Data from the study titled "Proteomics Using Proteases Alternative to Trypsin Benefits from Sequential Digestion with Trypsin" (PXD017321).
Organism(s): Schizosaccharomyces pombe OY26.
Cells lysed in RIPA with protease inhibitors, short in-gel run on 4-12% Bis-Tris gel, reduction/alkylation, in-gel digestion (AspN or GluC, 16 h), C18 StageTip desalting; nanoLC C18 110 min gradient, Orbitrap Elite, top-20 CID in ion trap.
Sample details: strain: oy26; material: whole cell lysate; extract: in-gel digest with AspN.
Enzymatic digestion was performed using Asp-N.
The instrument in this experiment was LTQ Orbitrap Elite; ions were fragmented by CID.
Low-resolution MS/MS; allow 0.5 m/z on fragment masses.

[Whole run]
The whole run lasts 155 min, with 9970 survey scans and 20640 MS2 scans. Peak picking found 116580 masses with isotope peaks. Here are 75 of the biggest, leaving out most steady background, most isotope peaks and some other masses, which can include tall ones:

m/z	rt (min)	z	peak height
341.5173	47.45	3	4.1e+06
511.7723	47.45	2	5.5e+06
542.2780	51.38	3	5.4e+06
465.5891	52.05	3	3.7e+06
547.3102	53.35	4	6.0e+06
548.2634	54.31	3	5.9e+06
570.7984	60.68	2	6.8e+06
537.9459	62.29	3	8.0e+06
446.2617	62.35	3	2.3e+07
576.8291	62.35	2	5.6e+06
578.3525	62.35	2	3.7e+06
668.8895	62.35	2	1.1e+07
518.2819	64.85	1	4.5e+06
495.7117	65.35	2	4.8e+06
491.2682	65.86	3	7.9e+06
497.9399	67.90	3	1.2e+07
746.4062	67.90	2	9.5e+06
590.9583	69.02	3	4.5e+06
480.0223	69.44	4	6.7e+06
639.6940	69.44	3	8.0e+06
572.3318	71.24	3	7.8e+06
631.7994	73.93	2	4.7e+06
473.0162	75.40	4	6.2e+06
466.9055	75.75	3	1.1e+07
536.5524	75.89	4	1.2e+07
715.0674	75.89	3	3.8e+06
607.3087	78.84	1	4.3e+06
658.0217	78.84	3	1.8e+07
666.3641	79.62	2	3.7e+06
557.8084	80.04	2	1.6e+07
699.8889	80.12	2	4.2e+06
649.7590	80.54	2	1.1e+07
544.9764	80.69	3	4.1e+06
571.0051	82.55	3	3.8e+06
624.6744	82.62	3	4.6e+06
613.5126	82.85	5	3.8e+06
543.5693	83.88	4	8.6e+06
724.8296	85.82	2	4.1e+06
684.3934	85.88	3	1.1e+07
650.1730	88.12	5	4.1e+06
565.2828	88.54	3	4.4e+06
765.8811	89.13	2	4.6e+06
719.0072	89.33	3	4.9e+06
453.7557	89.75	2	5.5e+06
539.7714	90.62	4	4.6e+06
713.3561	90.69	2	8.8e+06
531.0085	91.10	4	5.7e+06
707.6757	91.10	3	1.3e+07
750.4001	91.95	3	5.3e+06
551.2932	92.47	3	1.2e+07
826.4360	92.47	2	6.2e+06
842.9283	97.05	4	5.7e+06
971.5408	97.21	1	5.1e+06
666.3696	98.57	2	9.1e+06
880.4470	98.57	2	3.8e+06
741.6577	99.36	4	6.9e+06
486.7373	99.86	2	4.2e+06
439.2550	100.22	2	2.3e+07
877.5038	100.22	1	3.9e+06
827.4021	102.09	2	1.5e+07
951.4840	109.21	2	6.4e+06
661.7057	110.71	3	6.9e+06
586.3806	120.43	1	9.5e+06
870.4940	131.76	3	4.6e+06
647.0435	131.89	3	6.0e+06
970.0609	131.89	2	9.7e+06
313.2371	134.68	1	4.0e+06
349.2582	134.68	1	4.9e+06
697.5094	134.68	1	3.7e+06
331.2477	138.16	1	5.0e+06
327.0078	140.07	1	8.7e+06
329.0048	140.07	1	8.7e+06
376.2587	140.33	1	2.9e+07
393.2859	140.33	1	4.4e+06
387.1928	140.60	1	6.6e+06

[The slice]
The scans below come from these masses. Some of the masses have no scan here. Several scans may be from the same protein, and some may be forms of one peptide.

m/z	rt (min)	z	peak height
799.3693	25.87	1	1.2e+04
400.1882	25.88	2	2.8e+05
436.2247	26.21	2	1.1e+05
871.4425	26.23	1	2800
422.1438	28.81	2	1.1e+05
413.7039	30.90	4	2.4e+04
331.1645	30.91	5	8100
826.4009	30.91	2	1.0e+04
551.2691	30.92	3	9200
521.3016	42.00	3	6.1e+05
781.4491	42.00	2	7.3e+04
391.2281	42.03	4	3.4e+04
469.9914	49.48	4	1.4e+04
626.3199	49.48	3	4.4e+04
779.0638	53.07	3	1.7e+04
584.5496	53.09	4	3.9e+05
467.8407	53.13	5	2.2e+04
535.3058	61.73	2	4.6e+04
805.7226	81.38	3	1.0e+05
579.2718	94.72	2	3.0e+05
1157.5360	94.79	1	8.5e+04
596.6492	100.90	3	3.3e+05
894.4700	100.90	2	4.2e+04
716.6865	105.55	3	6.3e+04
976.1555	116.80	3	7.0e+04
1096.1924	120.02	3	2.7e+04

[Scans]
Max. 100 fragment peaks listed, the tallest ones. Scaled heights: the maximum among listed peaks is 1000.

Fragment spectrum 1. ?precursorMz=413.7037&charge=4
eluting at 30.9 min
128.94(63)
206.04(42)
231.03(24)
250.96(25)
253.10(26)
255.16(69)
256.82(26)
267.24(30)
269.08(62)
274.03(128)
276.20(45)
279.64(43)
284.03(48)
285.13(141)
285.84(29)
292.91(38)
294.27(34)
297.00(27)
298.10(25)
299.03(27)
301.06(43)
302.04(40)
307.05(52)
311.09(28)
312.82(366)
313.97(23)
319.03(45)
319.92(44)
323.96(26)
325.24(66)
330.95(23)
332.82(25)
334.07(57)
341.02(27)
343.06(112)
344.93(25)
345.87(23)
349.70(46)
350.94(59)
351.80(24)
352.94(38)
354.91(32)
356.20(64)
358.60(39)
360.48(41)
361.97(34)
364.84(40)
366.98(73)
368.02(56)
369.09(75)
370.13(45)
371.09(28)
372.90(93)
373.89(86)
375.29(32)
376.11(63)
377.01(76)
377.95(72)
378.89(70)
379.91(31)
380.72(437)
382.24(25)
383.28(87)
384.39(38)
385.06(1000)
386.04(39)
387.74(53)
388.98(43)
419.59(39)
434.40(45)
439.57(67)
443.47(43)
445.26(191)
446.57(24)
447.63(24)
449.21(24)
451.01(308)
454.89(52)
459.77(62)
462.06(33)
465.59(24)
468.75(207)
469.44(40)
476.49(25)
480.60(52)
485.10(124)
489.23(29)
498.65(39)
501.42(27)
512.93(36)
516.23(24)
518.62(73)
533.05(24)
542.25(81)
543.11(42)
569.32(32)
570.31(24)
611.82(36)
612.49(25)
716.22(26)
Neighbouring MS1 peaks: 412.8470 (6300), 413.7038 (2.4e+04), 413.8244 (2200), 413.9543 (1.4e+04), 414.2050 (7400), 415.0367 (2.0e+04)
Best hit: DWKASKHDDGTHRV
Chance of being right: 0.99
Labelled peaks: y2 or a2 at 274.03 | y8 3+ at 312.82 | y6 2+ at 343.06 | y12 3+ at 451.01 | y8 2+ at 468.75 | b8 2+ at 485.10 | b9 2+ at 542.25 | y5 at 569.32

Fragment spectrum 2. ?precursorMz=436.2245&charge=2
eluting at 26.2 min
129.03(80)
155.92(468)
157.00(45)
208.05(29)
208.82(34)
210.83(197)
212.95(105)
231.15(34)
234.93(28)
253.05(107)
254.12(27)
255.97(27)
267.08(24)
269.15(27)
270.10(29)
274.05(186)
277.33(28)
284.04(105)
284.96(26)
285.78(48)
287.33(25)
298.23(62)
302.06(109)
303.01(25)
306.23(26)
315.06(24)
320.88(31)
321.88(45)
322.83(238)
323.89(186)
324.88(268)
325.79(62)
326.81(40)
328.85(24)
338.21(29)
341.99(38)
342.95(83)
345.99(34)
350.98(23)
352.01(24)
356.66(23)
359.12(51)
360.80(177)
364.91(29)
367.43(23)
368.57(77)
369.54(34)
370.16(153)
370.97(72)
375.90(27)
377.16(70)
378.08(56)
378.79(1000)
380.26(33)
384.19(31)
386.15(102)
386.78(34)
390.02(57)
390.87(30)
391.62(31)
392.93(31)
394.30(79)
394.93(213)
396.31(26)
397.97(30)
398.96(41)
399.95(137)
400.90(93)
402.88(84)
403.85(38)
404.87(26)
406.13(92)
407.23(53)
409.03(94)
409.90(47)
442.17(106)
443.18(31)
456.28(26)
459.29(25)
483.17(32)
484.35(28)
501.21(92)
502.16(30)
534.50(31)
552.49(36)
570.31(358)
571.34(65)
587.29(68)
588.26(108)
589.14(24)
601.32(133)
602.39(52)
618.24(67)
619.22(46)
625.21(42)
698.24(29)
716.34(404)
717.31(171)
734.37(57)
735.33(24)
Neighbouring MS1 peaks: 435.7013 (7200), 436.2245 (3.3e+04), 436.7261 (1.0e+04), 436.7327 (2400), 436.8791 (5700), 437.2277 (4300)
Best hit: DWKASKH
Chance of being right: 0.99
Labelled peaks: y1 at 155.92 | y2-NH3 at 267.08 | a2 at 274.05 | b2-H2O or y2 at 284.04 | b2 at 302.06 | y6 2+ at 378.79 | y4 at 442.17 | y4 isotope at 443.18 | b4-H2O at 483.17 | b4 at 501.21 | b4 isotope at 502.16 | y5 at 570.31 | y5 isotope at 571.34 | b5 at 588.26 | b5 isotope at 589.14 | b6 at 716.34 | b6 isotope at 717.31

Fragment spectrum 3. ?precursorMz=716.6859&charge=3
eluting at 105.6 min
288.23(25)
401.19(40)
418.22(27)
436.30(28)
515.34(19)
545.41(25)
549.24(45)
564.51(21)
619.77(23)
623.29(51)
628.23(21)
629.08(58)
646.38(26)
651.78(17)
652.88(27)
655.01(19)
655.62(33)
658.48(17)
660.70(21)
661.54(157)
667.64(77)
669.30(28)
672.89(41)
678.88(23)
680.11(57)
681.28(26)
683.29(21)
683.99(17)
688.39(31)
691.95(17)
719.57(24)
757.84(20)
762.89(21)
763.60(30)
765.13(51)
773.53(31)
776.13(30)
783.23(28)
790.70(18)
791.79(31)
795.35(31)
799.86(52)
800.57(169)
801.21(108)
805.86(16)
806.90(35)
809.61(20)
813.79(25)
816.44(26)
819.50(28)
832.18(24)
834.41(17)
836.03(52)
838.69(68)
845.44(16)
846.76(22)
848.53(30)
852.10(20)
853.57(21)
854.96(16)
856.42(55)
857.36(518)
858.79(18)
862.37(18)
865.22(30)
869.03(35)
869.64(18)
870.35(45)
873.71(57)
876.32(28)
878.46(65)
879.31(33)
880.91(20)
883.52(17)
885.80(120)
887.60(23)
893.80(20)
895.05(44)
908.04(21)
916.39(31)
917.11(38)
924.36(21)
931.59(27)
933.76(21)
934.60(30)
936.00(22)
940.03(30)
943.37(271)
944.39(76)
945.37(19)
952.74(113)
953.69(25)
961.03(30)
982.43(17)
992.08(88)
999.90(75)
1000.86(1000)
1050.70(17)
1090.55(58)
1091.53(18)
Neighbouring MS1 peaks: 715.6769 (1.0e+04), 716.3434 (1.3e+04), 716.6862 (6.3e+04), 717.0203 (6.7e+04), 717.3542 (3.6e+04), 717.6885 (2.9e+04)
Best hit: DEGTFLRTGLKFAYIGDNM
Chance of being right: 0.99
Labelled peaks: y4 at 436.30 | y5 at 549.24 | y7 at 783.23 | b14 2+ at 800.57 | b7 at 819.50 | b15 2+ at 857.36 | b16 2+ at 885.80 | b17 2+ or y17-H2O 2+ at 943.37 | y17 2+ at 952.74 | b10 at 1090.55 | b10 isotope at 1091.53

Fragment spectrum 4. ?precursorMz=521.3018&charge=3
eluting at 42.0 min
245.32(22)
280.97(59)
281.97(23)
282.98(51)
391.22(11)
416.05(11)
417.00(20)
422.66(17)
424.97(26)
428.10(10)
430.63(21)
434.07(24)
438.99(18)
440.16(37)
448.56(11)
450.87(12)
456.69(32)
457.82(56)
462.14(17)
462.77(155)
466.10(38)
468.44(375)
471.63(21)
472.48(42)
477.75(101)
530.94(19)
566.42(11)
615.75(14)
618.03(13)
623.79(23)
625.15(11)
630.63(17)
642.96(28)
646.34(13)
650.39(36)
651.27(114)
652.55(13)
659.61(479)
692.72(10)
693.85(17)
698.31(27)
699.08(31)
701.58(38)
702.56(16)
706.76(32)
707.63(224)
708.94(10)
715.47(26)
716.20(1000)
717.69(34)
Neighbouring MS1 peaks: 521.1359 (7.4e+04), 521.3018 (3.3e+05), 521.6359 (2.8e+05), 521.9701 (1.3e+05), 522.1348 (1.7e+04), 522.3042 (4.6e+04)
Best hit: KSKSNTNTAKSVAIL
Chance of being right: 0.99
Labelled peaks: y2 at 245.32 | b14 3+ at 477.75 | b12 2+ at 623.79 | b13-NH3 2+ at 651.27 | b13 2+ at 659.61 | y7 at 701.58 | y7 isotope at 702.56 | b14 2+ at 716.20 | y14 2+ at 717.69

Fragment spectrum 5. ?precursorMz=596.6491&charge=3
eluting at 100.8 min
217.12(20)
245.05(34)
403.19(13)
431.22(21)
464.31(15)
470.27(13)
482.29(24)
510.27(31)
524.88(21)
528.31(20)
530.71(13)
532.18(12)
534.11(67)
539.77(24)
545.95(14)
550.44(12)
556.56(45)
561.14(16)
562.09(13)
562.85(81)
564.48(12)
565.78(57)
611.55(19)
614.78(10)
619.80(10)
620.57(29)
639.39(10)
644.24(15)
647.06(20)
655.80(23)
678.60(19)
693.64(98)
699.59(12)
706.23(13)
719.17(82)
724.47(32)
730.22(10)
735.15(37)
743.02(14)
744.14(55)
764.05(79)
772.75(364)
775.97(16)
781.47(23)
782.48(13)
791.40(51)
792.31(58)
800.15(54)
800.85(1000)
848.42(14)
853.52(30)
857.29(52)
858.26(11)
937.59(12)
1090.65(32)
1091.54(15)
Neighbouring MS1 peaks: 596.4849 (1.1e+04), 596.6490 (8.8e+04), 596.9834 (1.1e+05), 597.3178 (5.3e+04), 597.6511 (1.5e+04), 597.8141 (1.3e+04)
Against scan 3, this peptide measures about 360.11 Da lighter. Shared peaks include that scan's b10, b14 2+ and b15 2+. Moved by the same mass, divided by the ion's charge: that scan's y17 2+ to 772.75 (y14 2+ here).
Best hit: DEGTFLRTGLKFAYIG
Chance of being right: 0.99
Labelled peaks: a2 at 217.12 | b2 at 245.05 | y10 2+ at 562.85 | y12 2+ at 693.64 | b13 2+ at 719.17 | y13 2+ at 744.14 | y14 2+ at 772.75 | b14 2+ at 800.85 | b15 2+ at 857.29 | b10 at 1090.65 | b10 isotope at 1091.54

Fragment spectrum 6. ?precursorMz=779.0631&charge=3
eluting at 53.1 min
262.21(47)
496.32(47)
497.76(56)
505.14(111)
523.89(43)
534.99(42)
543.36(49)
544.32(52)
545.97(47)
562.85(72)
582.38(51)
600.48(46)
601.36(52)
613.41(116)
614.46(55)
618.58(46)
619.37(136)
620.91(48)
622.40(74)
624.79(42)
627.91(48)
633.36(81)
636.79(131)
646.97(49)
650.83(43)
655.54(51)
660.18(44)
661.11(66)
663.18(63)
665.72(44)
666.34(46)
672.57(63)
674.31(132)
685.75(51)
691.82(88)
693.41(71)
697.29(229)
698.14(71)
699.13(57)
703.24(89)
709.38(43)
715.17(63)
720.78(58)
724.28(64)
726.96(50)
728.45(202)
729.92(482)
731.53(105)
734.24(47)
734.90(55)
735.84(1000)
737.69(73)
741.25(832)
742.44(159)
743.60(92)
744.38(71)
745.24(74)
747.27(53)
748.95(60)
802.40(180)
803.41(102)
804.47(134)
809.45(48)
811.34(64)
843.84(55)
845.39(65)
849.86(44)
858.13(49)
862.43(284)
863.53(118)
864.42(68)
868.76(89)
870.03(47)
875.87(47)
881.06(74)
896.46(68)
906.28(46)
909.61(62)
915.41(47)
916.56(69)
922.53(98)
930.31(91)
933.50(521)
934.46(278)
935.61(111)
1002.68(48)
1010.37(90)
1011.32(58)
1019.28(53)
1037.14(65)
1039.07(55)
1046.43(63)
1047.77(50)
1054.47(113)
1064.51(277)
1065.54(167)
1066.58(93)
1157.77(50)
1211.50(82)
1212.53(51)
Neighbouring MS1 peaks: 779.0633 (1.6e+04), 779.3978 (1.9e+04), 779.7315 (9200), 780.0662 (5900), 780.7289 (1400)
Best hit: DLSQRKPANNFMATQRC(+57.02)GKL
Chance of being right: 0.99
Labelled peaks: y5 at 633.36 | b11 2+ at 636.79 | y17 3+ at 674.31 | y18 3+ at 703.24 | b6 at 728.45 | b19 3+ at 735.84 | y14 2+ at 804.47 | y7 at 862.43 | y7 isotope at 863.53 | y15 2+ at 868.76 | b8 at 896.46 | b16 2+ at 930.31 | y8 at 933.50 | y8 isotope at 934.46 | y18 2+ at 1054.47 | y9 at 1064.51 | y9 isotope at 1065.54 | y10 at 1211.50 | y10 isotope at 1212.53

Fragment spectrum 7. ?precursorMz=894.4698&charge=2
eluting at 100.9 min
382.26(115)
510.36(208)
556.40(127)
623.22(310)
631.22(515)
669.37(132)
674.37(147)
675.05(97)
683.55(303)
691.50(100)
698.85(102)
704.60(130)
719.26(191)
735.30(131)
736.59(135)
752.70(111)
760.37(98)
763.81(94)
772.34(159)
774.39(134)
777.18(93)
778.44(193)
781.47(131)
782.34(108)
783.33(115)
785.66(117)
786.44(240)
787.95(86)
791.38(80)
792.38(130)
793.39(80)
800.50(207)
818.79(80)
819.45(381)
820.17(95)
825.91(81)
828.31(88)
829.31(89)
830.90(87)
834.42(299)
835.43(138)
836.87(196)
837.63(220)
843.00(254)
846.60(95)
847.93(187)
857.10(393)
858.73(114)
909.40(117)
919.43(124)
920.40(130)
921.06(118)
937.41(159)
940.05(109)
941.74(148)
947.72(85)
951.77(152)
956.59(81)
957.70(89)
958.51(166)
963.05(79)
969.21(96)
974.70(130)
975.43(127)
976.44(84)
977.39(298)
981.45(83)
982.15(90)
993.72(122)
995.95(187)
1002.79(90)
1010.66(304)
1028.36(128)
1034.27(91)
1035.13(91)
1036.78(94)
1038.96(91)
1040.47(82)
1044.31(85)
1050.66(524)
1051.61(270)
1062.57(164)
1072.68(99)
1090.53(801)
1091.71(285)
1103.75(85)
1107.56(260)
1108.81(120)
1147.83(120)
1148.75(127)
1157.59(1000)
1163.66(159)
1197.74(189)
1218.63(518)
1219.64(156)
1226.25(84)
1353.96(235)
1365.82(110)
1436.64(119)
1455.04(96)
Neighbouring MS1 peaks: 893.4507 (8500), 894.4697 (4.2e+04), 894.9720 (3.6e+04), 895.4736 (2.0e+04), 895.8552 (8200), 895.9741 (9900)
Against scan 3, the neutral mass is about 360.11 Da lighter. The peaks in common include that scan's b7, b10 and b15 2+.
Best hit: DEGTFLRTGLKFAYIG
Chance of being right: 0.99
Labelled peaks: b12 2+ at 683.55 | a7 at 791.38 | b7 at 819.45 | b15 2+ at 857.10 | b8 at 920.40 | b9 at 977.39 | b10 at 1090.53 | b10 isotope at 1091.71 | b11 at 1218.63 | b11 isotope at 1219.64 | b12 at 1365.82 | b13 at 1436.64

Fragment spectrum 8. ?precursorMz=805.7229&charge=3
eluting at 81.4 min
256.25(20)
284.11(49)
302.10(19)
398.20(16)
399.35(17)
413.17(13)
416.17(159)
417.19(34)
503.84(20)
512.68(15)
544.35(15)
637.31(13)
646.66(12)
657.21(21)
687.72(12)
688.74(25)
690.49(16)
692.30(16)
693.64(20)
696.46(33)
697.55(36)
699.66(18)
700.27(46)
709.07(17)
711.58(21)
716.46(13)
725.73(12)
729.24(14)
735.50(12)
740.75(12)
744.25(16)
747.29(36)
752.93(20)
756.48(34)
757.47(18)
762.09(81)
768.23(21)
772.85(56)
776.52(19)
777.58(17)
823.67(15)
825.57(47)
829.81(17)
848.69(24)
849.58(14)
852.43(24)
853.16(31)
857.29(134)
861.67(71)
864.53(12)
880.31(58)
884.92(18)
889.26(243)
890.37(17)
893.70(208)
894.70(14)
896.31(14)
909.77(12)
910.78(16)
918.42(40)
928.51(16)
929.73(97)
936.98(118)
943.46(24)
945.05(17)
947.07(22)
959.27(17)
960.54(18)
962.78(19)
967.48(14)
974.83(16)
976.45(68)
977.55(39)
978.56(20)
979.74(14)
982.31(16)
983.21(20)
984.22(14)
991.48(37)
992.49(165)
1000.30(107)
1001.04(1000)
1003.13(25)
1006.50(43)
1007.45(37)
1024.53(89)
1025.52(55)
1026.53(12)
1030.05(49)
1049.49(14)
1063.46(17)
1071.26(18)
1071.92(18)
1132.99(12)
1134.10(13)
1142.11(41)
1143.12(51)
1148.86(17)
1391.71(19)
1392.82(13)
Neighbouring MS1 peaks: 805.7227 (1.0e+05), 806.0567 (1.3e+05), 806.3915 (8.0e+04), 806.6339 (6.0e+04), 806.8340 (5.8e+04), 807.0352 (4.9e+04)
Best hit: DYHIWHTAPSTGKTYLQPWN
Chance of being right: 0.90
Labelled peaks: y3 or b3 at 416.17 | y5 at 657.21 | y12 2+ at 696.46 | b19 3+ or y19-NH3 3+ at 762.09 | b6 at 852.43 | b17 2+ or y17 2+ at 1000.30 | b8-H2O at 1006.50 | b8 at 1024.53 | b8 isotope at 1025.52

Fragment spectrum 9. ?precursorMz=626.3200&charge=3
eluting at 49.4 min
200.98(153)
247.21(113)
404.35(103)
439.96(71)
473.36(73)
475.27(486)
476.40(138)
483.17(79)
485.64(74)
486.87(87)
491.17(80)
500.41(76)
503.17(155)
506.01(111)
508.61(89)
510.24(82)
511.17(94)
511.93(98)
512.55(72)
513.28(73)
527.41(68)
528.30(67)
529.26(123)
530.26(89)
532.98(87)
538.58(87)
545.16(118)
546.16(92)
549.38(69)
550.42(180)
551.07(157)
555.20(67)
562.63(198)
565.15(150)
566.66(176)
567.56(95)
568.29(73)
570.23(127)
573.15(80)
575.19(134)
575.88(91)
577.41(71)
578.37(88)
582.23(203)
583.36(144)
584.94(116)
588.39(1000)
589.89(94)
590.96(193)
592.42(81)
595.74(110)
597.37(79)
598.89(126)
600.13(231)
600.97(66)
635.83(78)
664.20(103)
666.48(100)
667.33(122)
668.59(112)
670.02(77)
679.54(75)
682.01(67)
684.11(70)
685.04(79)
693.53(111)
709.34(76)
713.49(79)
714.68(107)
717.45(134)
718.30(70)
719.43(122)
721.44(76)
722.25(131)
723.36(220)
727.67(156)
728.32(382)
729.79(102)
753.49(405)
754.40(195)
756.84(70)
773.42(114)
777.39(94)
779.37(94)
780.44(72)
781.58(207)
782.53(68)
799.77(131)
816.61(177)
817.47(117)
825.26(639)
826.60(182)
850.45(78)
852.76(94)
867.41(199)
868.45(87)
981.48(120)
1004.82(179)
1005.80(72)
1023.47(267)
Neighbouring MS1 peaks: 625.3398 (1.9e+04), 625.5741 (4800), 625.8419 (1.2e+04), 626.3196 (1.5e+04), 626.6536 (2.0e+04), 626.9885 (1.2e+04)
Compared with scan 6, this peptide measures about 458.23 Da lighter. Shared peaks include scan 6's b6. Moved by the same mass, divided by the ion's charge: that scan's y8 to 475.27 (y4 here), y10 to 753.49 (y6 here), y14 2+ to 575.19 (y10 2+ here).
Best hit: DLSQRKPANNFMATQR
Chance of being right: 0.99
Labelled peaks: y4 at 475.27 | y4 isotope at 476.40 | y8 2+ at 491.17 | b9 2+ at 506.01 | y10 2+ at 575.19 | y15 3+ or y5-H2O at 588.39 | b5 at 600.13 | b5 isotope at 600.97 | y12 2+ at 717.45 | b6 at 728.32 | y6 at 753.49 | y6 isotope at 754.40 | y13 2+ at 781.58 | y14 2+ or b7 at 825.26 | y7-NH3 at 850.45 | y7 at 867.41 | y7 isotope at 868.45 | y8 at 981.48

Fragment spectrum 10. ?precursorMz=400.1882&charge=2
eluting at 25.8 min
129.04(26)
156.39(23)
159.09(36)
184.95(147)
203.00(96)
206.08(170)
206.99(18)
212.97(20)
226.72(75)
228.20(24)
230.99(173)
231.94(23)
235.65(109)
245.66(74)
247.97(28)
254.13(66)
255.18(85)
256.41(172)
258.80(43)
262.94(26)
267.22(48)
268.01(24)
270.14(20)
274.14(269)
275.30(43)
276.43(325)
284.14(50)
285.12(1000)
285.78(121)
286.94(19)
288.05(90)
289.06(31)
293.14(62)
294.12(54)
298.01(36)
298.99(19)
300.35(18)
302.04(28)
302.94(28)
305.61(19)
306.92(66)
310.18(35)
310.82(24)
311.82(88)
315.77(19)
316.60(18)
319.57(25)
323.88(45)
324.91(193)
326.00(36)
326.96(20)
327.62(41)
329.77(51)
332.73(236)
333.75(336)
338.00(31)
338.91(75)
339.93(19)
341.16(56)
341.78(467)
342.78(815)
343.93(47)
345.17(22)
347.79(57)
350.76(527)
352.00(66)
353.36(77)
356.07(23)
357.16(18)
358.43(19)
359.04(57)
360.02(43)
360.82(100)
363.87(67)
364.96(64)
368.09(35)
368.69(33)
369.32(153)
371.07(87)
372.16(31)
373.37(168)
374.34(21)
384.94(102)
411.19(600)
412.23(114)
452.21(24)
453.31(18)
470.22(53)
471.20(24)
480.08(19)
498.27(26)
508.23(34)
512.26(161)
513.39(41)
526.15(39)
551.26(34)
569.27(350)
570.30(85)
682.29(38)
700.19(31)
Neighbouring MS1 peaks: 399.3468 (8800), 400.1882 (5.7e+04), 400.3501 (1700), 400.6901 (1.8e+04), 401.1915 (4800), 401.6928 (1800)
Best hit: DDGTHRV
Chance of being right: 0.99
Labelled peaks: a2 at 203.00 | b2 at 230.99 | y2 at 274.14 | y5 2+ at 285.12 | b3 at 288.05 | b6 2+ at 341.78 | y6 2+ at 342.78 | b4-H2O at 371.07 | b4-H2O isotope at 372.16 | y3 at 411.19 | y3 isotope at 412.23 | b5-H2O at 508.23 | y4 at 512.26 | y4 isotope at 513.39 | b5 at 526.15 | y5-H2O at 551.26 | y5 at 569.27 | y5 isotope at 570.30 | b6 at 682.29

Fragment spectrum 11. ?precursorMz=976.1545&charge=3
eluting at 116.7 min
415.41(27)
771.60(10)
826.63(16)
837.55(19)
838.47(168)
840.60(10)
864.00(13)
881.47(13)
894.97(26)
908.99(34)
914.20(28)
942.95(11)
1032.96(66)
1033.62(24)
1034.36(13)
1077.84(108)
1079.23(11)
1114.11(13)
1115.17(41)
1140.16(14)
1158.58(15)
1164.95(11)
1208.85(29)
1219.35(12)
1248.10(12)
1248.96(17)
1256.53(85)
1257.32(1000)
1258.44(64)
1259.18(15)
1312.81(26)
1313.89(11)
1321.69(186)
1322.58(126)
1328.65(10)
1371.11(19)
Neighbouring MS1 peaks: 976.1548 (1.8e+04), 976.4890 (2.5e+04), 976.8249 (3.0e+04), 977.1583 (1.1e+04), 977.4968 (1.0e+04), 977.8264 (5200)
Best hit: DAVEPSTYYIDEGTFLRTGLKFAYIG
Chance of being right: 0.60
Labelled peaks: b4 at 415.41 | y22 3+ at 838.47 | y24 3+ at 914.20 | y18 2+ at 1032.96 | b20 2+ at 1115.17 | y22 2+ at 1256.53

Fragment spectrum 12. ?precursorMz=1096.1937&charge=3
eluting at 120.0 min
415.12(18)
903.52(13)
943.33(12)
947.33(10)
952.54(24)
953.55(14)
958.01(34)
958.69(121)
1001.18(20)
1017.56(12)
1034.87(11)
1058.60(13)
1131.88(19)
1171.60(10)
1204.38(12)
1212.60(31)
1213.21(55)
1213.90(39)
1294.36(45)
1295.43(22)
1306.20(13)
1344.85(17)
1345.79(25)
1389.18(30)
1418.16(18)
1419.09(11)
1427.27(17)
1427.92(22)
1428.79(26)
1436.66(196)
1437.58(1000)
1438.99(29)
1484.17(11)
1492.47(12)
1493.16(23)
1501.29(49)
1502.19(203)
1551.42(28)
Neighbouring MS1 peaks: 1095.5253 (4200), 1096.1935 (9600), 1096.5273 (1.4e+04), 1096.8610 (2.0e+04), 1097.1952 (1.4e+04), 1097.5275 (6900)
Best hit: DAVEPSTYYIDEGTFLRTGLKFAYIGDNM
Chance of being right: 0.90
Labelled peaks: y17 2+ at 952.54 | y26 3+ at 1001.18 | y21 2+ at 1212.60 | y22 2+ at 1294.36 | y25-H2O 2+ at 1427.92 | y25 2+ at 1436.66 | y26 2+ at 1501.29

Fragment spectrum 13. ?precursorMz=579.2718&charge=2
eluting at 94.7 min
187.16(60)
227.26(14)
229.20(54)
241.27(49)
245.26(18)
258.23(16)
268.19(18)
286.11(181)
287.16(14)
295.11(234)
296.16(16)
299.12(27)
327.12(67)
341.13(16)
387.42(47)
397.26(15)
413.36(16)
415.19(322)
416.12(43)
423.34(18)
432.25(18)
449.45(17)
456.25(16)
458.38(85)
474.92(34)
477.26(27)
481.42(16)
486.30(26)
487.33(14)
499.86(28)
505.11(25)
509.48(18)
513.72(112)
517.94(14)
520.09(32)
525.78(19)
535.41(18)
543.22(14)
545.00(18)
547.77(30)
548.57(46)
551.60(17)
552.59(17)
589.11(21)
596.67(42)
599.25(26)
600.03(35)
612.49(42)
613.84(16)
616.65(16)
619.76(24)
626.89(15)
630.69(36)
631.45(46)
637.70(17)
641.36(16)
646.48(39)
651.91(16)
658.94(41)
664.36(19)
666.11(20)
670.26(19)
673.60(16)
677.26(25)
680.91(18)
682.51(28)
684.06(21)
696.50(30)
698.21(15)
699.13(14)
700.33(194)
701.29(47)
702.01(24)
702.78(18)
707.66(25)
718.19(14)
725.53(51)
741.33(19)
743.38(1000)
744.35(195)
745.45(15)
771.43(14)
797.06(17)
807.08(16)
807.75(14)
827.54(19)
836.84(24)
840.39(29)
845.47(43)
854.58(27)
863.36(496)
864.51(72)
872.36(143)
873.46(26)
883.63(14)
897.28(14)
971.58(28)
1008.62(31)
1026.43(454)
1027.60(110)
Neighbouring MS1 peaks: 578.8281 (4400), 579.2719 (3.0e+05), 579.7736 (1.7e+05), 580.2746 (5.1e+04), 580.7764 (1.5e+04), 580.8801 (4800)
Best hit: DAVEPSTYYI
Chance of being right: 0.99
Labelled peaks: b2 at 187.16 | b3 at 286.11 | y2 at 295.11 | b4 at 415.19 | b4 isotope at 416.12 | y3 at 458.38 | b6 at 599.25 | b7 at 700.33 | b7 isotope at 701.29 | y6 at 743.38 | y6 isotope at 744.35 | b8 at 863.36 | b8 isotope at 864.51 | y7 at 872.36 | y7 isotope at 873.46 | y8 at 971.58 | b9 at 1026.43 | b9 isotope at 1027.60

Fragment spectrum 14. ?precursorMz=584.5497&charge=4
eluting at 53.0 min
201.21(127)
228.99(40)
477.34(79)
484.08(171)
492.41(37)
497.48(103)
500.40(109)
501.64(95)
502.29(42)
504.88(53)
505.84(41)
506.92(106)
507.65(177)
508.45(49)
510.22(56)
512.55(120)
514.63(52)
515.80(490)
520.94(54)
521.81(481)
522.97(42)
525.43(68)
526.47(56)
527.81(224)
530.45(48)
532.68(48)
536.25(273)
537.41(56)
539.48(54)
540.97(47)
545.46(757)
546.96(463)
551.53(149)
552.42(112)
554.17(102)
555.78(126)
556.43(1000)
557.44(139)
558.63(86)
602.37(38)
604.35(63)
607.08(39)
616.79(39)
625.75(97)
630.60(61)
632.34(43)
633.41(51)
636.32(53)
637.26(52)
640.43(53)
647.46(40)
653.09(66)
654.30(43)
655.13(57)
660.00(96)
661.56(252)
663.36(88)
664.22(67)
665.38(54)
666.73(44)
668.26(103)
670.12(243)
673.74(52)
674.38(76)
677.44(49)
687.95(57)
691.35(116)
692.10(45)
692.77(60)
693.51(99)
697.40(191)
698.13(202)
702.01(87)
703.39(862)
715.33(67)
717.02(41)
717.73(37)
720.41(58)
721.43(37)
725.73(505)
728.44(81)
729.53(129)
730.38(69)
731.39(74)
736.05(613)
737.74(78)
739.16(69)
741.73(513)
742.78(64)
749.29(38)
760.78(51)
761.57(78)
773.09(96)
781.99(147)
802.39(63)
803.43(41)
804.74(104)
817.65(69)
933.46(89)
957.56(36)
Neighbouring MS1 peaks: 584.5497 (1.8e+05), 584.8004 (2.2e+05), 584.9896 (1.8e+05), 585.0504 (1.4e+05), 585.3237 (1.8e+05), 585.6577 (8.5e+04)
The same neutral mass as scan 6, at another charge and at about the same time. Recurring here: that scan's b6, y5, y8, y14 2+ and y18 3+.
Best hit: DLSQRKPANNFMATQRC(+57.02)GKL
Chance of being right: 0.99
Labelled peaks: a2 at 201.21 | b2 at 228.99 | y4 at 477.34 | y5 at 633.41 | y11 2+ at 663.36 | b12 2+ at 702.01 | y18 3+ at 703.39 | b6 at 728.44 | y14 2+ at 804.74 | y8 at 933.46

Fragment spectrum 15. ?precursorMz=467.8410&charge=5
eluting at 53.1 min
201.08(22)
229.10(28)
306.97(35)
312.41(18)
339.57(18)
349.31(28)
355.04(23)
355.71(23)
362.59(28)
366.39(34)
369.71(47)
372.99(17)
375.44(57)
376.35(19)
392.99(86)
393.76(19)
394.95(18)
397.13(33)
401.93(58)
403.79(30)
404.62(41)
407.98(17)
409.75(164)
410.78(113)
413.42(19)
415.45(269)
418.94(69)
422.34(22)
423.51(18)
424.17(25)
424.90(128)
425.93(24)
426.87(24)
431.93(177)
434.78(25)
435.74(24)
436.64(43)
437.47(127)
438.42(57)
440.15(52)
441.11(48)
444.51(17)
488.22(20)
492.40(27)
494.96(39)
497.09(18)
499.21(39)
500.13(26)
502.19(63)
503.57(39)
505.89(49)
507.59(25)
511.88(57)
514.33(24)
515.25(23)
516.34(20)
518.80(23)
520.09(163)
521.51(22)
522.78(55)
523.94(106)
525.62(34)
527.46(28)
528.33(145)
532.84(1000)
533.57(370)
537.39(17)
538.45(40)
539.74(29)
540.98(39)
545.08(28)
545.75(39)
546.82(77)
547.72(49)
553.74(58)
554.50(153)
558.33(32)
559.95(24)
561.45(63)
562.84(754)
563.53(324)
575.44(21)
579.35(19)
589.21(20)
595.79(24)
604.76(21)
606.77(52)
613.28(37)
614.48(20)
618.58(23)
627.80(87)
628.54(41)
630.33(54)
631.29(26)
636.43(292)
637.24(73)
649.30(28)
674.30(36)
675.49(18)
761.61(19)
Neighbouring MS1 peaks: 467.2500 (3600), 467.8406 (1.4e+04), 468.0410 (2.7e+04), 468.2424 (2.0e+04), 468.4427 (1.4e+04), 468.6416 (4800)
Best hit: DLSQRKPANNFMATQRC(+57.02)GKL
Chance of being right: 0.98
Labelled peaks: b2 at 229.10 | b11 3+ at 424.90 | y7 2+ at 431.93 | y9 2+ at 532.84 | b10 2+ at 562.84 | b11-NH3 2+ or b11-H2O 2+ at 627.80 | b11 2+ at 636.43

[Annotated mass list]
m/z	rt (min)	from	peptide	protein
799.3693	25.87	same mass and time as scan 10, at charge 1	DDGTHRV	but2
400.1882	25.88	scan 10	DDGTHRV	but2
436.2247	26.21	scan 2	DWKASKH	but2
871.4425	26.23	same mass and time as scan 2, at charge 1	DWKASKH	but2
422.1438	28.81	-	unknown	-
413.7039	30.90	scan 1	DWKASKHDDGTHRV	but2
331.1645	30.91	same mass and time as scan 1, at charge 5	DWKASKHDDGTHRV	but2
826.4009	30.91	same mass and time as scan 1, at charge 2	DWKASKHDDGTHRV	but2
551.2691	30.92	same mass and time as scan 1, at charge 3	DWKASKHDDGTHRV	but2
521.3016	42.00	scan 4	KSKSNTNTAKSVAIL	but2
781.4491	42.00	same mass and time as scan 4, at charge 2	KSKSNTNTAKSVAIL	but2
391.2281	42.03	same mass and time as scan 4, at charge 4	KSKSNTNTAKSVAIL	but2
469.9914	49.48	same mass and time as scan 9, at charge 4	DLSQRKPANNFMATQR	but2
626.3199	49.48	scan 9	DLSQRKPANNFMATQR	but2
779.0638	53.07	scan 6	DLSQRKPANNFMATQRC(+57.02)GKL	but2
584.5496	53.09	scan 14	DLSQRKPANNFMATQRC(+57.02)GKL	but2
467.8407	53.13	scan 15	DLSQRKPANNFMATQRC(+57.02)GKL	but2
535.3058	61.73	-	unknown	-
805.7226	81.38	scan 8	DYHIWHTAPSTGKTYLQPWN	but2
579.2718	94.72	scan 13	DAVEPSTYYI	but2
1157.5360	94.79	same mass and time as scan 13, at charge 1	DAVEPSTYYI	but2
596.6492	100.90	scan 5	DEGTFLRTGLKFAYIG	but2
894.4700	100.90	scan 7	DEGTFLRTGLKFAYIG	but2
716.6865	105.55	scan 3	DEGTFLRTGLKFAYIGDNM	but2
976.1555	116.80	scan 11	DAVEPSTYYIDEGTFLRTGLKFAYIG (uncertain)	but2, if the peptide is right
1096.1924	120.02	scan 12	DAVEPSTYYIDEGTFLRTGLKFAYIGDNM	but2

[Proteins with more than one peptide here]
- Scans 1, 2, 3, 4, 5, 6, 7, 8, 9, 10, 12, 13, 14 and 15: 11 peptides of Uba3-binding protein but2 (but2, P87167). These scans cover residues 31-45, 66-114 and 123-156 of its 390 residues. Scan 11 may belong here too.